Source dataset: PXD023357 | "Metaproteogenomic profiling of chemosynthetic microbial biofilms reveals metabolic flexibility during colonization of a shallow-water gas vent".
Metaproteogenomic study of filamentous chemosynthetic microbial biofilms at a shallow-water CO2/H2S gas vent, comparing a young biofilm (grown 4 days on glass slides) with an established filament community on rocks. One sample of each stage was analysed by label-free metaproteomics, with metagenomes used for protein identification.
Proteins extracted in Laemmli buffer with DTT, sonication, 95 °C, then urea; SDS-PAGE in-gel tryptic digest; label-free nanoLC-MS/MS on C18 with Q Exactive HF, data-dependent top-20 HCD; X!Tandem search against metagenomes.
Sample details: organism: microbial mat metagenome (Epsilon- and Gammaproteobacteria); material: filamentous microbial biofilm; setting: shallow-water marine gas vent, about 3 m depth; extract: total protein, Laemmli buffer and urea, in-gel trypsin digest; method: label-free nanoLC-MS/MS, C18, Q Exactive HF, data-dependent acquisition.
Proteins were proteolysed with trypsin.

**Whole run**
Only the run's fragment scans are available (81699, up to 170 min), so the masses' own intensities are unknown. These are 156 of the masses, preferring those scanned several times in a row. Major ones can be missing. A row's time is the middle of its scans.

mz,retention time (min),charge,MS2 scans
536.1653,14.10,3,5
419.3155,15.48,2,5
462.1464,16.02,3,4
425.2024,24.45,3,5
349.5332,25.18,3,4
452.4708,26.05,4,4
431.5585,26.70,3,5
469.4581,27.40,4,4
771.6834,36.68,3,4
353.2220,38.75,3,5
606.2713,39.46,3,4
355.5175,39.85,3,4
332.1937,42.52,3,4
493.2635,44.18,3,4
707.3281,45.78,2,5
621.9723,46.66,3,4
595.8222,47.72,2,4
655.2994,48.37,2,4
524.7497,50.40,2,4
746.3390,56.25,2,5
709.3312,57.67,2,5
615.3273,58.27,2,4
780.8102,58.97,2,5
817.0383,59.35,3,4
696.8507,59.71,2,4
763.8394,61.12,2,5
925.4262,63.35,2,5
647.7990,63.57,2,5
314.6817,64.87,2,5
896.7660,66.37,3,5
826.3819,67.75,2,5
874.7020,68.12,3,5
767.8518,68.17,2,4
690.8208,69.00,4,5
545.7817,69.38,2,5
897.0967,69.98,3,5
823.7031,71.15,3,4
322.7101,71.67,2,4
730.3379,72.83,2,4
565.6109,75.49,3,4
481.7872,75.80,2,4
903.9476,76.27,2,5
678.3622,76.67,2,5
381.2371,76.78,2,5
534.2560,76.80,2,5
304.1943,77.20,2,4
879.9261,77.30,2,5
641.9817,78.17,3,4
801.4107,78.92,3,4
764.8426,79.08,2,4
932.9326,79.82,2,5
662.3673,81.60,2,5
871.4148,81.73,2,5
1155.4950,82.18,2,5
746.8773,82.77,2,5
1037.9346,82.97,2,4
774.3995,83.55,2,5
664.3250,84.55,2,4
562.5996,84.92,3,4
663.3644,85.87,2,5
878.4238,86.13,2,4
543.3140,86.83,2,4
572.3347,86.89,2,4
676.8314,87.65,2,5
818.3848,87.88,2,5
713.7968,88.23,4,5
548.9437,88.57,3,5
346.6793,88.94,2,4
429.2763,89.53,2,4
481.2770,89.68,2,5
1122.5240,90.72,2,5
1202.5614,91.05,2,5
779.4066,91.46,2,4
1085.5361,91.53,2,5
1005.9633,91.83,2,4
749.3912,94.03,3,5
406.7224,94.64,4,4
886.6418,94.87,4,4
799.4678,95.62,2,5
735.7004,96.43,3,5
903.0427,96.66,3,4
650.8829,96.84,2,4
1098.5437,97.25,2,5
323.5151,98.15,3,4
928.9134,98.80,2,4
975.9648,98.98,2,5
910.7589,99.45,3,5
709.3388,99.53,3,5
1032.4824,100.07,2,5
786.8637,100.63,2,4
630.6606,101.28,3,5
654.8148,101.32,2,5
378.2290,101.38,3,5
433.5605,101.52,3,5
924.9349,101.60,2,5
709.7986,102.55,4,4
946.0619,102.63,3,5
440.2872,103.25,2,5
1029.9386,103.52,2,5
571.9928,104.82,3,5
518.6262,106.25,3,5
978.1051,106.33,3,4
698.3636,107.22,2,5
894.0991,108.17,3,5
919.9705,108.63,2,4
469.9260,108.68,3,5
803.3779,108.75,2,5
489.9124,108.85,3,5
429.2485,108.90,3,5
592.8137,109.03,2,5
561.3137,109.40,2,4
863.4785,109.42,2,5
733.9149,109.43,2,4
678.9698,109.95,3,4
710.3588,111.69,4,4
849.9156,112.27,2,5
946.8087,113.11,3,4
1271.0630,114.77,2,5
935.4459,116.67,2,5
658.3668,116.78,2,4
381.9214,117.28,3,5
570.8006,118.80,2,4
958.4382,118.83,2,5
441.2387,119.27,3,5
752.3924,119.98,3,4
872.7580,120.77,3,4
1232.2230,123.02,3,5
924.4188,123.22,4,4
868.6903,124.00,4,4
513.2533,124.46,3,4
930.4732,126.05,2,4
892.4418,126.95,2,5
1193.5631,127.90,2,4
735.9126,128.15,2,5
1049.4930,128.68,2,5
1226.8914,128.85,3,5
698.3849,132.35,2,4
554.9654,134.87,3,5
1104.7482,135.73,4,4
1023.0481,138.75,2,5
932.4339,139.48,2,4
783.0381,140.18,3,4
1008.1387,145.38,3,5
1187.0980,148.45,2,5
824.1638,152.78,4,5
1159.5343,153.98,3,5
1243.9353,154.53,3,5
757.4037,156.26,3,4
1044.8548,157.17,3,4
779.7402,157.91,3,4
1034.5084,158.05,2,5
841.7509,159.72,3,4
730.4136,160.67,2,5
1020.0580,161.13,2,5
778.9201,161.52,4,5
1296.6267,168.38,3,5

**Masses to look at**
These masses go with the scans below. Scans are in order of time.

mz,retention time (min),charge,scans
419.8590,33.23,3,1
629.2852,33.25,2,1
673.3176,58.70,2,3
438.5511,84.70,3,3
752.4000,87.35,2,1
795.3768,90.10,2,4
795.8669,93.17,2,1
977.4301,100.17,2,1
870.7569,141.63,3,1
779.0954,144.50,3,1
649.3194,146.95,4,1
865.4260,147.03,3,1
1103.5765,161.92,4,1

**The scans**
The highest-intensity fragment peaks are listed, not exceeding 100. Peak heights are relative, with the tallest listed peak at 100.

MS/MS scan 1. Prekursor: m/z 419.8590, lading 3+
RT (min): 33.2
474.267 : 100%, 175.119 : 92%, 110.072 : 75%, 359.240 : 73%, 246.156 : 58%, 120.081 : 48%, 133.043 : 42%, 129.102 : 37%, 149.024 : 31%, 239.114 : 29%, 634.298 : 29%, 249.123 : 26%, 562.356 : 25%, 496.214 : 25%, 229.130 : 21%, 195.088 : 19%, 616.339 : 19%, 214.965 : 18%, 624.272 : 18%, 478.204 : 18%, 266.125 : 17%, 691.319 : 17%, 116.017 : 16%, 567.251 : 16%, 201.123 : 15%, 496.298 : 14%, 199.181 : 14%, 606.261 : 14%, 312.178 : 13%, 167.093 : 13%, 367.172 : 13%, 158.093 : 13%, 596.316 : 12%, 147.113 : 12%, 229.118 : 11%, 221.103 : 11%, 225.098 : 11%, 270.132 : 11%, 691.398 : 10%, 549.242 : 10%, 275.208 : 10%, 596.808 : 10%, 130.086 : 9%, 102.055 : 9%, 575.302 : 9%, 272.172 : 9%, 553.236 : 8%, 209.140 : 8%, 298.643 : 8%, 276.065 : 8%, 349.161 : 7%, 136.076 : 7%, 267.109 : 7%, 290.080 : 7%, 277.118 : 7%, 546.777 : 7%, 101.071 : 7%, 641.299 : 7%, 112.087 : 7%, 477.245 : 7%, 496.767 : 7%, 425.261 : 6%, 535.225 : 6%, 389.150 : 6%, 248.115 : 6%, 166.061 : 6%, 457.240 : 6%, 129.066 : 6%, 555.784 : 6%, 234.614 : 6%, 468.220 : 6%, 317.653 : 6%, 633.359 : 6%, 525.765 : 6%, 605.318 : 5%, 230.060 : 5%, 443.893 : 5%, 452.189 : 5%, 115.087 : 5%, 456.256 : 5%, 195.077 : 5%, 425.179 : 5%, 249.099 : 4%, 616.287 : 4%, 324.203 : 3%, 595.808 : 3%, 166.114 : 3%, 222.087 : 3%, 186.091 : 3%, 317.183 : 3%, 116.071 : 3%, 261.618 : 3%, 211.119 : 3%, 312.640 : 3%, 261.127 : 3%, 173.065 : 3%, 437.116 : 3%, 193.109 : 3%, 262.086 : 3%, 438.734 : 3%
Peptide: AGHTEAGC(+57.02)DLAR, 0.99
Assigned peaks: 474.267 -> y4; 175.119 -> y1; 110.072 -> Imm-H; 359.240 -> y3; 246.156 -> y2; 133.043 -> Imm-C(cam); 239.114 -> internal HT; 634.298 -> y5; 496.214 -> b5; 229.130 -> y2-17; 195.088 -> internal GH; 624.272 -> b7; 478.204 -> b5-18; 266.125 -> b3; 691.319 -> y6; 567.251 -> b6; 201.123 -> internal DL-28; 606.261 -> b7-18; 167.093 -> internal GH-28; 367.172 -> b4; 158.093 -> y1-17; 229.118 -> internal DL; 221.103 -> internal HT-18; 549.242 -> b6-18; 102.055 -> Imm-E; 276.065 -> internal C(+57.02)D; 349.161 -> b4-18; 101.071 -> a2; 112.087 -> Imm-R-17; 389.150 -> internal C(+57.02)DL; 248.115 -> b3-18; 457.240 -> y4-17; 129.066 -> b2; 468.220 -> a5; 317.653 -> y5(2+); 456.256 -> y4-18; 425.179 -> internal GHTE; 616.287 -> y5-18; 211.119 -> internal HT-28; 312.640 -> b7(2+)

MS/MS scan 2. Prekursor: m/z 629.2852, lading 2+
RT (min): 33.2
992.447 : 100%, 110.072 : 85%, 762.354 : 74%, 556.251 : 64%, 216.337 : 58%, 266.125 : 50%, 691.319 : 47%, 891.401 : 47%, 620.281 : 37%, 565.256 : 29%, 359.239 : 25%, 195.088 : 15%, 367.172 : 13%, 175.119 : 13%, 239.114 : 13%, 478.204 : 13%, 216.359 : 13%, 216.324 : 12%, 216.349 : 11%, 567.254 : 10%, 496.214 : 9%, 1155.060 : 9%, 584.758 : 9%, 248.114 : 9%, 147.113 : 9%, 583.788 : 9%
Same neutral mass as scan 1, in a different charge state and at about the same time. Recurring here: that scan's b3, b4, b5, b6, y1, y3 and y6.
Peptide: AGHTEAGC(+57.02)DLAR, 0.99
Assigned peaks: 992.447 -> y9; 110.072 -> Imm-H; 762.354 -> y7; 556.251 -> y10-18(2+); 266.125 -> b3; 691.319 -> y6; 891.401 -> y8; 620.281 -> prec-18(2+); 565.256 -> y10(2+); 359.239 -> y3; 195.088 -> internal GH; 367.172 -> b4; 175.119 -> y1; 239.114 -> internal HT; 478.204 -> b5-18; 567.254 -> b6; 496.214 -> b5; 584.758 -> y11-18(2+); 248.114 -> b3-18

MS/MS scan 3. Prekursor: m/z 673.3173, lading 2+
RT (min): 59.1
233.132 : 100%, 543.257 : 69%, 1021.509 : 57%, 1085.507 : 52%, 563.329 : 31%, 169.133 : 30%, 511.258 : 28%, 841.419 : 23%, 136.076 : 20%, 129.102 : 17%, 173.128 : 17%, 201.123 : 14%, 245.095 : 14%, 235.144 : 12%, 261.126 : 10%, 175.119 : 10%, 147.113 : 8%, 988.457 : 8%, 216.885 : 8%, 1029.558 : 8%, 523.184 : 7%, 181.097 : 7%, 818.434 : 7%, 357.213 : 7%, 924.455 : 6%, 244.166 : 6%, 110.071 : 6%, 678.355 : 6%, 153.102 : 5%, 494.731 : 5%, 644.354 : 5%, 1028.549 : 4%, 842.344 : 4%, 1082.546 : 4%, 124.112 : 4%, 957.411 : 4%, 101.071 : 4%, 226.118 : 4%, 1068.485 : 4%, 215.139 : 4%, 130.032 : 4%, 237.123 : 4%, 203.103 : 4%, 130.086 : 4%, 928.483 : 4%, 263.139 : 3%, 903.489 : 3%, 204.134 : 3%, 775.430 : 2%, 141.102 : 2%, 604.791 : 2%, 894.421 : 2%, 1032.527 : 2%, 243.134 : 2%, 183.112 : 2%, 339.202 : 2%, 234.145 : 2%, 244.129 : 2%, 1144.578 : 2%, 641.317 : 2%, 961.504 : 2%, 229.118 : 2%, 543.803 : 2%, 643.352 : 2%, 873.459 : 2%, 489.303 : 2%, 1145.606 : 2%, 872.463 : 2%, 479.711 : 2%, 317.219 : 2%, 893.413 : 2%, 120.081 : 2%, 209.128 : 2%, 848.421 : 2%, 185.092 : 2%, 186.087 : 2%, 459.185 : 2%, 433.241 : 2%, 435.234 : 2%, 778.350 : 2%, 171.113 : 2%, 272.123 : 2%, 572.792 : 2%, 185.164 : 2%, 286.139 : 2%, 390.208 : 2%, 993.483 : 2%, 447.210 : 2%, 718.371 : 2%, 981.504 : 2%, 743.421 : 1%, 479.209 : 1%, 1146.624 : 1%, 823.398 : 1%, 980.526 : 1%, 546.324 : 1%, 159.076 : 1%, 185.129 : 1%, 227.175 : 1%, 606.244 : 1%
Peptide: M(+15.99)IPM(+15.99)YDYRPK, 0.99
Assigned peaks: 233.132 -> a2; 543.257 -> y8(2+); 1021.509 -> y8-64; 1085.507 -> y8; 563.329 -> y4; 511.258 -> y8-64(2+); 841.419 -> y6; 136.076 -> Imm-Y; 129.102 -> y1-18; 245.095 -> internal PM(+15.99); 261.126 -> b2; 147.113 -> y1; 988.457 -> y7; 523.184 -> internal PM(+15.99)YD; 924.455 -> y7-64; 244.166 -> y2; 678.355 -> y5; 494.731 -> y7(2+); 842.344 -> internal PM(+15.99)YDYR; 1068.485 -> y8-17; 130.086 -> y1-17; 641.317 -> prec-64(2+)

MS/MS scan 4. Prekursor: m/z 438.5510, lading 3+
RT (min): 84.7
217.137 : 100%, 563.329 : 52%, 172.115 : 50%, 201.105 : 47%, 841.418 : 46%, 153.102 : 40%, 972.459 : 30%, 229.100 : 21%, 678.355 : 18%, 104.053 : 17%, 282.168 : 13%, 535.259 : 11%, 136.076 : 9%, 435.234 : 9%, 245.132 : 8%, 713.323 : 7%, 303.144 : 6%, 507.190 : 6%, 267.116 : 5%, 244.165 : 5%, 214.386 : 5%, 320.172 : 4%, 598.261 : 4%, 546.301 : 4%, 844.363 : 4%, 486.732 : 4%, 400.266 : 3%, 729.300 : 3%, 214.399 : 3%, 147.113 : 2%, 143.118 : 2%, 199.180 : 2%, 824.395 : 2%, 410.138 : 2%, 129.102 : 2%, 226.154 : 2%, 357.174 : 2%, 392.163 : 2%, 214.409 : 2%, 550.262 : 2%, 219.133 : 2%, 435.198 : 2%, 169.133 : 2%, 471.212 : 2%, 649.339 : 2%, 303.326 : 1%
Against scan 3, this peptide measures about 31.99 Da lighter. The peaks in common include scan 3's y1, y2, y4, y5 and y6.
Peptide: MIPMYDYRPK, 0.99
Assigned peaks: 217.137 -> a2; 563.329 -> y4; 201.105 -> internal PM-28; 841.418 -> y6; 972.459 -> y7; 229.100 -> internal PM; 678.355 -> y5; 104.053 -> Imm-M; 282.168 -> y4(2+); 535.259 -> y8(2+); 136.076 -> Imm-Y; 245.132 -> b2; 507.190 -> internal PMYD; 244.165 -> y2; 320.172 -> internal YR; 598.261 -> internal YDYR; 546.301 -> y4-17; 486.732 -> y7(2+); 400.266 -> y3; 147.113 -> y1; 824.395 -> y6-17; 410.138 -> internal MYD; 129.102 -> y1-18; 226.154 -> y2-18; 357.174 -> y8(3+); 392.163 -> internal PMY; 435.198 -> internal DYR

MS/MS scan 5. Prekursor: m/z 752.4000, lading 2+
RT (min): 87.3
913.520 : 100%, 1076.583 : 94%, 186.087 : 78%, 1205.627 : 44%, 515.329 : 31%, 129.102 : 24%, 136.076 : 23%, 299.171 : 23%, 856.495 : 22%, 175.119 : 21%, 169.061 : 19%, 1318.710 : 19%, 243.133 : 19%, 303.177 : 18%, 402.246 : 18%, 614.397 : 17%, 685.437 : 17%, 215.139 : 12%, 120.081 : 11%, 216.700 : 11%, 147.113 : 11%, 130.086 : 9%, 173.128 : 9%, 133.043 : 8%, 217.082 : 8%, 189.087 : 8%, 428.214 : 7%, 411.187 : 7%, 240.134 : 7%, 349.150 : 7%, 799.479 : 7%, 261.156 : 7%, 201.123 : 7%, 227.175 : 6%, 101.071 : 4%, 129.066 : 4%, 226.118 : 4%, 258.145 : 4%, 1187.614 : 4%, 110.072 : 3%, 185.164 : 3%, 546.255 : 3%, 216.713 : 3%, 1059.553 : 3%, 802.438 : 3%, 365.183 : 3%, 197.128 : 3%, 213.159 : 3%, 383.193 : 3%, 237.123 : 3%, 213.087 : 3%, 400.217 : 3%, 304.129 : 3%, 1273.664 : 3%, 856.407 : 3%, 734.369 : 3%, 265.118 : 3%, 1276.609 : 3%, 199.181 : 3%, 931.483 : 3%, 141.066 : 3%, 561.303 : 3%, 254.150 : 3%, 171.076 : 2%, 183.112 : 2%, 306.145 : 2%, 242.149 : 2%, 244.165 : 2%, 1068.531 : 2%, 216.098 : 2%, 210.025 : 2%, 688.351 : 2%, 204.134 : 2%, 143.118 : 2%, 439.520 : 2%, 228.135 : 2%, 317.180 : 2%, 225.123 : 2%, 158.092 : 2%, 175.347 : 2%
Peptide: no confident match

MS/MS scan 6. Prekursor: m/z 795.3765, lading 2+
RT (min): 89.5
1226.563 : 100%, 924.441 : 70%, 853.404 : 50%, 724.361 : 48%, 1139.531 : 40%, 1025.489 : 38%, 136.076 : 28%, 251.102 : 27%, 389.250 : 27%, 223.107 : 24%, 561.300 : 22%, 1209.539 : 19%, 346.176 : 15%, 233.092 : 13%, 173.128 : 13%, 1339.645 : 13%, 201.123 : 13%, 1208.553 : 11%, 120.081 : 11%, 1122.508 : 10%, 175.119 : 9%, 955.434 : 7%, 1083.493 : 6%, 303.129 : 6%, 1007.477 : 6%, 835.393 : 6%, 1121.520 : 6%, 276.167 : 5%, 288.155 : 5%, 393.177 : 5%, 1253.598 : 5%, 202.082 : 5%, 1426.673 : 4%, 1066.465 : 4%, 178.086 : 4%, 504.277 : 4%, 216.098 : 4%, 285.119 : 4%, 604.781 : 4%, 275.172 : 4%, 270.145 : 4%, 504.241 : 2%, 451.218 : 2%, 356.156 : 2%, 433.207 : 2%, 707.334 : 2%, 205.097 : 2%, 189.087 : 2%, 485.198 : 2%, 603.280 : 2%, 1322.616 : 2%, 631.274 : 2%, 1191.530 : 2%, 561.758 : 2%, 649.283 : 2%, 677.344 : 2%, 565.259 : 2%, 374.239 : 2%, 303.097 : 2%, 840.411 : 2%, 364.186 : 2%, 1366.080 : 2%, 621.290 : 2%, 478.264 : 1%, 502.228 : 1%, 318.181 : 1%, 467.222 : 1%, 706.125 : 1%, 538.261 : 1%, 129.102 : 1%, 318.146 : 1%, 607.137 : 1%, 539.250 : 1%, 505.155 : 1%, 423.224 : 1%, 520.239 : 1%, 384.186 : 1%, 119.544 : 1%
Peptide: YSISNTAEYGDLTR, 0.99
Assigned peaks: 1226.563 -> y11; 924.441 -> y8; 853.404 -> y7; 724.361 -> y6; 1139.531 -> y10; 1025.489 -> y9; 136.076 -> Imm-Y; 251.102 -> b2; 389.250 -> y3; 223.107 -> a2; 561.300 -> y5; 1209.539 -> y11-17; 346.176 -> b3-18; 233.092 -> b2-18; 173.128 -> internal SI-28; 1339.645 -> y12; 201.123 -> internal SI; 1208.553 -> y11-18; 1122.508 -> y10-17; 175.119 -> y1; 303.129 -> internal SNT; 1007.477 -> y9-18; 835.393 -> y7-18; 1121.520 -> y10-18; 276.167 -> y2; 288.155 -> internal SIS; 202.082 -> internal SN; 1426.673 -> y13; 504.277 -> y4; 216.098 -> internal NT; 285.119 -> internal SNT-18; 604.781 -> y11-18(2+); 270.145 -> internal SIS-18; 504.241 -> y9-18(2+); 451.218 -> b4; 433.207 -> b4-18; 707.334 -> y6-17; 1322.616 -> y12-17; 561.758 -> y10-17(2+); 649.283 -> b6-17; 565.259 -> b5; 364.186 -> b3; 423.224 -> a4

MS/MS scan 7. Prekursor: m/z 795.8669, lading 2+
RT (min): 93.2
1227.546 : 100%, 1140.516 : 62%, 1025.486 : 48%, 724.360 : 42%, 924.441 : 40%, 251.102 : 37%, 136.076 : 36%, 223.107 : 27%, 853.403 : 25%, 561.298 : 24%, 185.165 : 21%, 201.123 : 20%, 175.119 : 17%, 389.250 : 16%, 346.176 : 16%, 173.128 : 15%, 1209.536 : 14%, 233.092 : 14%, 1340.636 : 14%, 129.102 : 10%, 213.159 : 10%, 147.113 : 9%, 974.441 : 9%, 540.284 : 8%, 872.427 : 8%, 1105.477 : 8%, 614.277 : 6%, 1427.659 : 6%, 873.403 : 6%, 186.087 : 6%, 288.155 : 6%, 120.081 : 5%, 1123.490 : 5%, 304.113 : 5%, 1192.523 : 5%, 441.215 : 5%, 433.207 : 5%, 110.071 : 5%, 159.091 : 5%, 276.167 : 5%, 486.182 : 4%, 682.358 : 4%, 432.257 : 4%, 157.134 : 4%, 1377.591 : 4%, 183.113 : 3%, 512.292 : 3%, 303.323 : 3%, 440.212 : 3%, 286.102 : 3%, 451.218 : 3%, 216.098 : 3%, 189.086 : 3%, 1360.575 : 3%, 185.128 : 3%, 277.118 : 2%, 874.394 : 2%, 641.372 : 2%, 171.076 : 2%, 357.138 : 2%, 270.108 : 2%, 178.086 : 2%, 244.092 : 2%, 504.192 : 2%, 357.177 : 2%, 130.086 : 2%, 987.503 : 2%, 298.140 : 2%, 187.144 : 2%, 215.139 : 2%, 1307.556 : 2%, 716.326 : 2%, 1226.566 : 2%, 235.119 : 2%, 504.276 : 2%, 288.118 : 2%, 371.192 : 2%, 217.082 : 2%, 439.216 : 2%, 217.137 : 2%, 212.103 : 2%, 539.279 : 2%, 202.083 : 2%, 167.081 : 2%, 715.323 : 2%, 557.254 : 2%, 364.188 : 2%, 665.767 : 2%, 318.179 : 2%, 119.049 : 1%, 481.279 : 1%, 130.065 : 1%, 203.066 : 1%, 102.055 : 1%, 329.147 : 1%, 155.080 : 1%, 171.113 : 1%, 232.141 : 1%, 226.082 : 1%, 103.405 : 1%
Compared with scan 6, the neutral mass is about 0.98 Da heavier. Shared peaks include scan 6's y2, y3, y4, y5, y6, y7, y8 and y9. Shifted by that mass: scan 6's y10 to 1140.516, y11 to 1227.546, y12 to 1340.636, y13 to 1427.659.
Peptide: YSISN(+0.98)TAEYGDLTR, 0.99
Assigned peaks: 1227.546 -> y11; 1140.516 -> y10; 1025.486 -> y9; 724.360 -> y6; 924.441 -> y8; 251.102 -> b2; 136.076 -> Imm-Y; 223.107 -> a2; 853.403 -> y7; 561.298 -> y5; 201.123 -> internal SI; 175.119 -> y1; 389.250 -> y3; 346.176 -> b3-18; 173.128 -> internal SI-28; 1209.536 -> y11-18; 233.092 -> b2-18; 1340.636 -> y12; 614.277 -> y11(2+); 1427.659 -> y13; 288.155 -> internal SIS; 1123.490 -> y10-17; 304.113 -> internal SN(+0.98)T; 433.207 -> b4-18; 276.167 -> y2; 183.113 -> internal SI-18; 286.102 -> internal SN(+0.98)T-18; 451.218 -> b4; 189.086 -> internal N(+0.98)T-28; 270.108 -> internal N(+0.98)TA-18; 187.144 -> internal LT-28; 215.139 -> internal LT; 504.276 -> y4; 288.118 -> internal N(+0.98)TA; 217.082 -> internal N(+0.98)T; 364.188 -> b3; 203.066 -> internal SN(+0.98); 102.055 -> Imm-E

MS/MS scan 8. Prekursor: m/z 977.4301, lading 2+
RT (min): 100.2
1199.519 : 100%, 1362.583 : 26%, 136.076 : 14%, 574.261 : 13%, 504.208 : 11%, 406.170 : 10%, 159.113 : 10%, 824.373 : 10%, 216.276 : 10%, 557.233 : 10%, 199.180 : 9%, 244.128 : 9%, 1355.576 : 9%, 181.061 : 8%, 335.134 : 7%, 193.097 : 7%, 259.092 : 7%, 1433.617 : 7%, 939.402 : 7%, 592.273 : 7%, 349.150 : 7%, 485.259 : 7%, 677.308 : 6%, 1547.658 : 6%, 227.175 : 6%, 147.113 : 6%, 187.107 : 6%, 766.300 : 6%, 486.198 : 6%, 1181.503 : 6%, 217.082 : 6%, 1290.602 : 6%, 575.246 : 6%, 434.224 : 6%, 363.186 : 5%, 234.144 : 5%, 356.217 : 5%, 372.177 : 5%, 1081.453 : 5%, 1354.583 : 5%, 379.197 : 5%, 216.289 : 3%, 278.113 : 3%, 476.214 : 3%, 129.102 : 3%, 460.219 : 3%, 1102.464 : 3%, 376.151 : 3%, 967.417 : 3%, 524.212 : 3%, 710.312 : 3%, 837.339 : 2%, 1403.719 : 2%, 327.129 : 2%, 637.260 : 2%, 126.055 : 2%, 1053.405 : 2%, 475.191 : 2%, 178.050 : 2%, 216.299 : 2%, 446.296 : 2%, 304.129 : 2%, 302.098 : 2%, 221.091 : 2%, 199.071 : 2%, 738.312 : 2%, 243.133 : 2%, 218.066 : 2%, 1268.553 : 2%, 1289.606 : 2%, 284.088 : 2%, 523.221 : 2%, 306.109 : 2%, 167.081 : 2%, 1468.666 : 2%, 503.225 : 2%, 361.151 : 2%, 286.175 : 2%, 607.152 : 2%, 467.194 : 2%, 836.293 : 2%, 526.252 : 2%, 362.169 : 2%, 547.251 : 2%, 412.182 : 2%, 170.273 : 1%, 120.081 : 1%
Peptide: SVGYNAYPYDFNEASEK, 0.99
Assigned peaks: 1199.519 -> y10; 1362.583 -> y11; 136.076 -> Imm-Y; 574.261 -> b6-18; 504.208 -> b5-17; 406.170 -> internal GYNA; 159.113 -> a2; 824.373 -> y7; 244.128 -> b3; 335.134 -> internal GYN; 193.097 -> internal GY-28; 1433.617 -> y12; 939.402 -> y8; 592.273 -> b6; 349.150 -> internal YNA; 677.308 -> y6; 1547.658 -> y13; 147.113 -> y1; 187.107 -> b2; 766.300 -> internal PYDFNE; 1181.503 -> y10-18; 217.082 -> internal SE; 575.246 -> b6-17; 434.224 -> y4; 363.186 -> y3; 278.113 -> internal YN; 129.102 -> y1-18; 1102.464 -> y9; 376.151 -> internal PYD; 637.260 -> internal PYDFN; 221.091 -> internal GY; 199.071 -> internal SE-18; 738.312 -> b7-17; 523.221 -> internal PYDF; 503.225 -> b5-18; 120.081 -> Imm-F

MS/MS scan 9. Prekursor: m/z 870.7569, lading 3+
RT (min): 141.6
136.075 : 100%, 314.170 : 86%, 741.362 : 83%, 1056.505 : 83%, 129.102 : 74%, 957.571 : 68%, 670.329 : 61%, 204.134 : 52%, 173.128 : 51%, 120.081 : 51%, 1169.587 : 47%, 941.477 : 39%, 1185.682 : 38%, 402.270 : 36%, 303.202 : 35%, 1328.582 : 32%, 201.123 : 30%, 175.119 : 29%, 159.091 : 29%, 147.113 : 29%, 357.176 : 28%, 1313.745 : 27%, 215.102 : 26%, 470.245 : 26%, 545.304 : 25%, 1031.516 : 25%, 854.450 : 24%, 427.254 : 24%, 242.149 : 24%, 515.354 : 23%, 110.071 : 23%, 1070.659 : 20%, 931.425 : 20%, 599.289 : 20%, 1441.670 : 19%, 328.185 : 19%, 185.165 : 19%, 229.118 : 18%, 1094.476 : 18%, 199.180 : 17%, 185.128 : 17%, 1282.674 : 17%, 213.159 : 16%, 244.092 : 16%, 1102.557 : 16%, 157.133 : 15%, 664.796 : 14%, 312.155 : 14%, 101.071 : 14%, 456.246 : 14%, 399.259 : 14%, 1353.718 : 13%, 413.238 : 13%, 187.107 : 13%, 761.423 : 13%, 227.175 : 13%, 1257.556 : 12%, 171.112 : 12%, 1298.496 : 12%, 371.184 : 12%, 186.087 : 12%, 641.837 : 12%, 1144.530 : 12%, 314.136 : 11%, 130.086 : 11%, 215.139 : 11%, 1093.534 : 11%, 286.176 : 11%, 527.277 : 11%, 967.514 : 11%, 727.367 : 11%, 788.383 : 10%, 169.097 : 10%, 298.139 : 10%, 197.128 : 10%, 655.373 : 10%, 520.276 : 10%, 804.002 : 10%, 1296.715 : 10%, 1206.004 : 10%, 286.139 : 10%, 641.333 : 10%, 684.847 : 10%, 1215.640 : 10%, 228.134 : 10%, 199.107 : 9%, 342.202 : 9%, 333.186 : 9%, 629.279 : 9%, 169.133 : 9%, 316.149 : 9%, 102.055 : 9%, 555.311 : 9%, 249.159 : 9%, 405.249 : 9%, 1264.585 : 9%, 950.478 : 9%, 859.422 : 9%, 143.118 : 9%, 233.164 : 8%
Peptide: KYIDYTM(+15.99)YYALLDSLAAEHSAR, 0.99
Assigned peaks: 136.075 -> Imm-Y; 741.362 -> y7; 1056.505 -> y10; 670.329 -> y6; 1169.587 -> y11; 941.477 -> y9; 1328.582 -> b10; 175.119 -> y1; 470.245 -> y4; 854.450 -> y8; 110.071 -> Imm-H; 931.425 -> b7; 599.289 -> y5; 1441.670 -> b11; 1094.476 -> b8; 1282.674 -> y12; 664.796 -> b10(2+); 1353.718 -> y13; 413.238 -> internal ALLD; 1257.556 -> b9; 371.184 -> y7(2+); 641.837 -> y12(2+); 298.139 -> internal LDS-18; 520.276 -> b4; 342.202 -> internal LLD; 333.186 -> y3; 629.279 -> b9(2+); 316.149 -> internal LDS; 102.055 -> Imm-E; 405.249 -> b3; 1264.585 -> b10-64

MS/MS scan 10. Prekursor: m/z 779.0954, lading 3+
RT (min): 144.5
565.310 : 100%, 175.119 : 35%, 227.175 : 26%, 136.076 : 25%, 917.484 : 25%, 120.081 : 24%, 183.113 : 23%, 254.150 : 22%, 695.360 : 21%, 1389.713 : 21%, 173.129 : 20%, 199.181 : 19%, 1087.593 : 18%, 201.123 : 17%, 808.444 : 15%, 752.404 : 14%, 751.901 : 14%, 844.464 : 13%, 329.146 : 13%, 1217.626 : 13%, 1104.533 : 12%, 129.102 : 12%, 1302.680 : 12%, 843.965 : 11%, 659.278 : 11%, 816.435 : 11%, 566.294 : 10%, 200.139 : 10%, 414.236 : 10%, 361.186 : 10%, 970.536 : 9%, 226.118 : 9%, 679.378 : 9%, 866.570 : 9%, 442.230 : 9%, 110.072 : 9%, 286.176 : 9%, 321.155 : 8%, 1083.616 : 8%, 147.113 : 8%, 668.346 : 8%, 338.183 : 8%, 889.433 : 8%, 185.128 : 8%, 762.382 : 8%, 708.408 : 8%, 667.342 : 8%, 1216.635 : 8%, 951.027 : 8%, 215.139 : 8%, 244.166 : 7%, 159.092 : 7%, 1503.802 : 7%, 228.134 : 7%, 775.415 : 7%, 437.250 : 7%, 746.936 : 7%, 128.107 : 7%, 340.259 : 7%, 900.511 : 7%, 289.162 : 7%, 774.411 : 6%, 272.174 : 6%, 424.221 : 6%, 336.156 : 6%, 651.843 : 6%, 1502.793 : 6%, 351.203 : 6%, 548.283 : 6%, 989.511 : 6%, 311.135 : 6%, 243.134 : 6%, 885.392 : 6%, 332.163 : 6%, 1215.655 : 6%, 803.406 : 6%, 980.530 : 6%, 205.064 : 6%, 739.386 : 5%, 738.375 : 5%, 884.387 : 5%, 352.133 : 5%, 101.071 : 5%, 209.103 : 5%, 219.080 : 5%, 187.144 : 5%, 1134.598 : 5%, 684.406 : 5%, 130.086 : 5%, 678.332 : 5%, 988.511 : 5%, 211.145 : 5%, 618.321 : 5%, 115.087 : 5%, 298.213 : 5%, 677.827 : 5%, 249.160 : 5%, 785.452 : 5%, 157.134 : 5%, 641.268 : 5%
Peptide: VTAYTLALLSSQGITHIEVYR, 0.99
Assigned peaks: 175.119 -> y1; 136.076 -> Imm-Y; 917.484 -> y7; 183.113 -> b2-18; 254.150 -> b3-18; 695.360 -> y12(2+); 1389.713 -> y12; 173.129 -> a2; 1087.593 -> y9; 201.123 -> b2; 808.444 -> y14(2+); 752.404 -> y13(2+) iso1; 751.901 -> y13(2+); 844.464 -> y15(2+) iso1; 1302.680 -> y11; 843.965 -> y15(2+); 816.435 -> y6; 566.294 -> y4; 679.378 -> y5; 110.072 -> Imm-H; 286.176 -> internal TLA; 321.155 -> y2-17; 338.183 -> y2; 951.027 -> y17(2+); 244.166 -> a3; 1503.802 -> y13 iso1; 437.250 -> y3; 900.511 -> y16(2+); 336.156 -> internal TAY; 651.843 -> y11(2+); 1502.793 -> y13; 548.283 -> y4-18; 1215.655 -> y10; 101.071 -> Imm-Q; 298.213 -> internal LAL

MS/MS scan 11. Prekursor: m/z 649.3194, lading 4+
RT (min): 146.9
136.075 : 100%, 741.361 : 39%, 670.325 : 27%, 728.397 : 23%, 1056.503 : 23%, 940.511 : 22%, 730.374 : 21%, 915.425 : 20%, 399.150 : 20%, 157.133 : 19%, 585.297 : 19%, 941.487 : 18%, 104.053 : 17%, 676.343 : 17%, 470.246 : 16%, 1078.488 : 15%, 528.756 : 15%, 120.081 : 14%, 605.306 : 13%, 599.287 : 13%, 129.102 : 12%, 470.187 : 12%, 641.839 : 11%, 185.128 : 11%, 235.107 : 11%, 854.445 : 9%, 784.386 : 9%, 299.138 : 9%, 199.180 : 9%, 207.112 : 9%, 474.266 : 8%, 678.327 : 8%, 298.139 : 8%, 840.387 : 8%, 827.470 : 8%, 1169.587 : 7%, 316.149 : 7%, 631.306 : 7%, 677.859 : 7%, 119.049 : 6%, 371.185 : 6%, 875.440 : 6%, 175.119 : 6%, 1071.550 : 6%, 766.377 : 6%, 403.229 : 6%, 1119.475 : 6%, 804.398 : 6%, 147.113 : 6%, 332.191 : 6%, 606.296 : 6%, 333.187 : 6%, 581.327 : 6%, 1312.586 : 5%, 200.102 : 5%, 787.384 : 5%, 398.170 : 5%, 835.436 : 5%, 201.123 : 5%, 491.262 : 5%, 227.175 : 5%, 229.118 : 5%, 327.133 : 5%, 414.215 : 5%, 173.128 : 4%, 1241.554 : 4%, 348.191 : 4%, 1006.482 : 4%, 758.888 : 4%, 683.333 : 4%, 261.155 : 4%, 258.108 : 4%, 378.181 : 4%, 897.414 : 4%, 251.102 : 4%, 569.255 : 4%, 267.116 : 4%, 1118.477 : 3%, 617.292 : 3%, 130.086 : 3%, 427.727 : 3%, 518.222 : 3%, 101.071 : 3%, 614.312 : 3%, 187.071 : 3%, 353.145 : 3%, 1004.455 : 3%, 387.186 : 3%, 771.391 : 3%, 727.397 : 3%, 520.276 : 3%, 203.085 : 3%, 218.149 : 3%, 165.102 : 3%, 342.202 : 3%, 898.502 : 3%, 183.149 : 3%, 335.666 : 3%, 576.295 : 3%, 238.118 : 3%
Compared with scan 9, the neutral mass is about 16.00 Da lighter. Shared peaks include that scan's y5, y6, y7, y7(2+), y8, y10, y11 and y12(2+). Moved by the same mass: scan 9's b7 to 915.425, b8 to 1078.488, b9 to 1241.554, b10 to 1312.586.
Peptide: KYIDYTMYYALLDSLAAEHSAR, 0.99
Assigned peaks: 136.075 -> Imm-Y; 741.361 -> y7; 670.325 -> y6; 1056.503 -> y10; 915.425 -> b7; 157.133 -> internal AL-28; 585.297 -> y11(2+); 104.053 -> Imm-M; 470.246 -> y4; 1078.488 -> b8; 528.756 -> y10(2+); 599.287 -> y5; 641.839 -> y12(2+); 185.128 -> internal AL; 235.107 -> internal YA; 854.445 -> y8; 784.386 -> b6; 299.138 -> internal YY-28; 199.180 -> internal LL-28; 207.112 -> internal YA-28; 298.139 -> internal LDS-18; 1169.587 -> y11; 316.149 -> internal LDS; 371.185 -> y7(2+); 175.119 -> y1; 766.377 -> b6-18; 333.187 -> y3; 1312.586 -> b10; 398.170 -> internal YYA; 201.123 -> internal SL; 227.175 -> internal LL; 229.118 -> internal ID; 327.133 -> internal YY; 173.128 -> internal SL-28; 1241.554 -> b9; 348.191 -> internal YAL; 758.888 -> y14(2+); 683.333 -> b5; 897.414 -> b7-18; 617.292 -> y21(4+); 427.727 -> y8(2+); 387.186 -> internal DSLA; 520.276 -> b4; 342.202 -> internal LLD; 335.666 -> y6(2+); 576.295 -> y11-18(2+)

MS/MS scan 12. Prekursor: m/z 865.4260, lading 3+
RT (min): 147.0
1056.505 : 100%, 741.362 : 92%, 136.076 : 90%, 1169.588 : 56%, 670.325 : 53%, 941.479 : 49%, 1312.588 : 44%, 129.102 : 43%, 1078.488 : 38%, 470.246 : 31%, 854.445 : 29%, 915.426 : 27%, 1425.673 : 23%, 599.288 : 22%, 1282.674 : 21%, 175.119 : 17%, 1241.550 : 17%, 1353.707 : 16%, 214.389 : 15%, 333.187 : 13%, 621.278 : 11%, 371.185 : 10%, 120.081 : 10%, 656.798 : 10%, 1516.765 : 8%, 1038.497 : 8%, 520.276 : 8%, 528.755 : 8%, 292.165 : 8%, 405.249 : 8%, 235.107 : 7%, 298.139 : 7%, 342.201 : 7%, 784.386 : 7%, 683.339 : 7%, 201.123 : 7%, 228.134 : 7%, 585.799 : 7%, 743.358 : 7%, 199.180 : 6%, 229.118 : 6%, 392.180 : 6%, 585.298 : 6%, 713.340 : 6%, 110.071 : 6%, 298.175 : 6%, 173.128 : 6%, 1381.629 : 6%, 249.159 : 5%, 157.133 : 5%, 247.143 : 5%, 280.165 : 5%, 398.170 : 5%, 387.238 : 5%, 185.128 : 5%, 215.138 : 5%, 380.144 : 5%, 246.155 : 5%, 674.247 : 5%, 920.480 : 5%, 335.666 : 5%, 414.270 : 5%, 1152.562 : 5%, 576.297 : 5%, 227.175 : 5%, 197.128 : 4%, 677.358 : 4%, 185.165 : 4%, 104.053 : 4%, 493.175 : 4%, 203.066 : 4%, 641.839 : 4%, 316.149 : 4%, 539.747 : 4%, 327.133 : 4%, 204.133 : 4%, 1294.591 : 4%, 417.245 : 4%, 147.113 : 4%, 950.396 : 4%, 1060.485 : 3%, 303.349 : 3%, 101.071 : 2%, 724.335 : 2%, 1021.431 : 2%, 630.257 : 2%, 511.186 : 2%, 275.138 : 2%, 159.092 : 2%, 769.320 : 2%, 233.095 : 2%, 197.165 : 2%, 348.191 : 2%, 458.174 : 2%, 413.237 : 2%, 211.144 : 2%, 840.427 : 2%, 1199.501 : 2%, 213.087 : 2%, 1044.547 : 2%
Same neutral mass as scan 11, at another charge and at about the same time. The peaks in common include that scan's y7, y7(2+), y8, y10, y10(2+), y11, y11(2+) and y12(2+).
Peptide: KYIDYTMYYALLDSLAAEHSAR, 0.99
Assigned peaks: 1056.505 -> y10; 741.362 -> y7; 136.076 -> Imm-Y; 1169.588 -> y11; 670.325 -> y6; 941.479 -> y9; 1312.588 -> b10; 1078.488 -> b8; 470.246 -> y4; 854.445 -> y8; 915.426 -> b7; 1425.673 -> b11; 599.288 -> y5; 1282.674 -> y12; 175.119 -> y1; 1241.550 -> b9; 1353.707 -> y13; 333.187 -> y3; 621.278 -> b9(2+); 371.185 -> y7(2+); 656.798 -> b10(2+); 1516.765 -> y14; 1038.497 -> y10-18; 520.276 -> b4; 528.755 -> y10(2+); 292.165 -> b2; 405.249 -> b3; 235.107 -> internal YA; 298.139 -> internal LDS-18; 342.201 -> internal LLD; 784.386 -> b6; 683.339 -> b5; 201.123 -> internal SL; 585.799 -> y11(2+) iso1; 199.180 -> internal LL-28; 229.118 -> internal ID; 392.180 -> internal YID; 585.298 -> y11(2+); 713.340 -> b11(2+); 110.071 -> Imm-H; 173.128 -> internal SL-28; 157.133 -> internal AL-28; 398.170 -> internal YYA; 387.238 -> b3-18; 185.128 -> internal AL; 380.144 -> internal DYT; 246.155 -> y2; 335.666 -> y6(2+); 1152.562 -> y11-17; 576.297 -> y11-18(2+); 227.175 -> internal LL; 677.358 -> y13(2+); 104.053 -> Imm-M; 203.066 -> internal DS; 641.839 -> y12(2+); 316.149 -> internal LDS; 539.747 -> b8(2+); 327.133 -> internal YY; 1060.485 -> b8-18; 724.335 -> y7-17; 511.186 -> internal DYTM; 275.138 -> b2-17; 233.095 -> internal TM; 348.191 -> internal YAL; 458.174 -> internal MYY; 413.237 -> internal ALLD; 840.427 -> y15(2+)

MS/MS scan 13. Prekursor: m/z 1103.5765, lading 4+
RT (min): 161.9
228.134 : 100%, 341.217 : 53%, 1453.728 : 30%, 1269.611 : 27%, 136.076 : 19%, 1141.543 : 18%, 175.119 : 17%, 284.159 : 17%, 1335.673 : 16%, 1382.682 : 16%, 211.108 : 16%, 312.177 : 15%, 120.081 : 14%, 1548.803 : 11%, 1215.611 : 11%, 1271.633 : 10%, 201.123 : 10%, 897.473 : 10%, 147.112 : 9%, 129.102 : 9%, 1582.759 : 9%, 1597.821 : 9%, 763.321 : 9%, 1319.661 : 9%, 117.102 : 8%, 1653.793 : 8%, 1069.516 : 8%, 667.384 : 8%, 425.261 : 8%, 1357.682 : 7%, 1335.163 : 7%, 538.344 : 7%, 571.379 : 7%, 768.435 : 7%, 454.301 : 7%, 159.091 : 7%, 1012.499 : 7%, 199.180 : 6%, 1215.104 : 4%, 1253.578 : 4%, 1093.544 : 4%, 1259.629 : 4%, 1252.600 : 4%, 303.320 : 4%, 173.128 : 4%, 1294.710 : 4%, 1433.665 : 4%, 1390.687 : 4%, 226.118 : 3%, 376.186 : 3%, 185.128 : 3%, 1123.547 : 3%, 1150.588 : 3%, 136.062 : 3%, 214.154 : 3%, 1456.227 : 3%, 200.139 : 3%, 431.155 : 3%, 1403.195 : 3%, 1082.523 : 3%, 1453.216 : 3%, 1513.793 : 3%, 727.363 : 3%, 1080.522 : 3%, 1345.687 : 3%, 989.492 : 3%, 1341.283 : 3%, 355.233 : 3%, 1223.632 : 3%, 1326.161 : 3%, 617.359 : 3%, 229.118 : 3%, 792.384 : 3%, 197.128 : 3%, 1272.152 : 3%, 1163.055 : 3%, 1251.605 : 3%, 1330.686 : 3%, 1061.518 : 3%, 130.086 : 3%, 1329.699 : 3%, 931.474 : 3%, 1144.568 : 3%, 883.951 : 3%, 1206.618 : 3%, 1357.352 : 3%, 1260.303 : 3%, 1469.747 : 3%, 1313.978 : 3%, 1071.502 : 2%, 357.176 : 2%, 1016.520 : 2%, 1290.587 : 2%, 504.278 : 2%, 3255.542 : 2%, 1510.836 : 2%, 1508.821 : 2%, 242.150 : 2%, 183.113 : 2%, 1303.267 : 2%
Peptide: none found

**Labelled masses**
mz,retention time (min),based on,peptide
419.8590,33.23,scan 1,AGHTEAGC(+57.02)DLAR
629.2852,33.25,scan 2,AGHTEAGC(+57.02)DLAR
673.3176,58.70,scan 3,M(+15.99)IPM(+15.99)YDYRPK
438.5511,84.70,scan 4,MIPMYDYRPK
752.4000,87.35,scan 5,not assigned
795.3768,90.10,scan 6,YSISNTAEYGDLTR
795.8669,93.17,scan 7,YSISN(+0.98)TAEYGDLTR
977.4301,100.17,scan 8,SVGYNAYPYDFNEASEK
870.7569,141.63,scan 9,KYIDYTM(+15.99)YYALLDSLAAEHSAR
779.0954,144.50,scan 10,VTAYTLALLSSQGITHIEVYR
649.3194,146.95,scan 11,KYIDYTMYYALLDSLAAEHSAR
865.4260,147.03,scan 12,KYIDYTMYYALLDSLAAEHSAR
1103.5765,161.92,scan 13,not assigned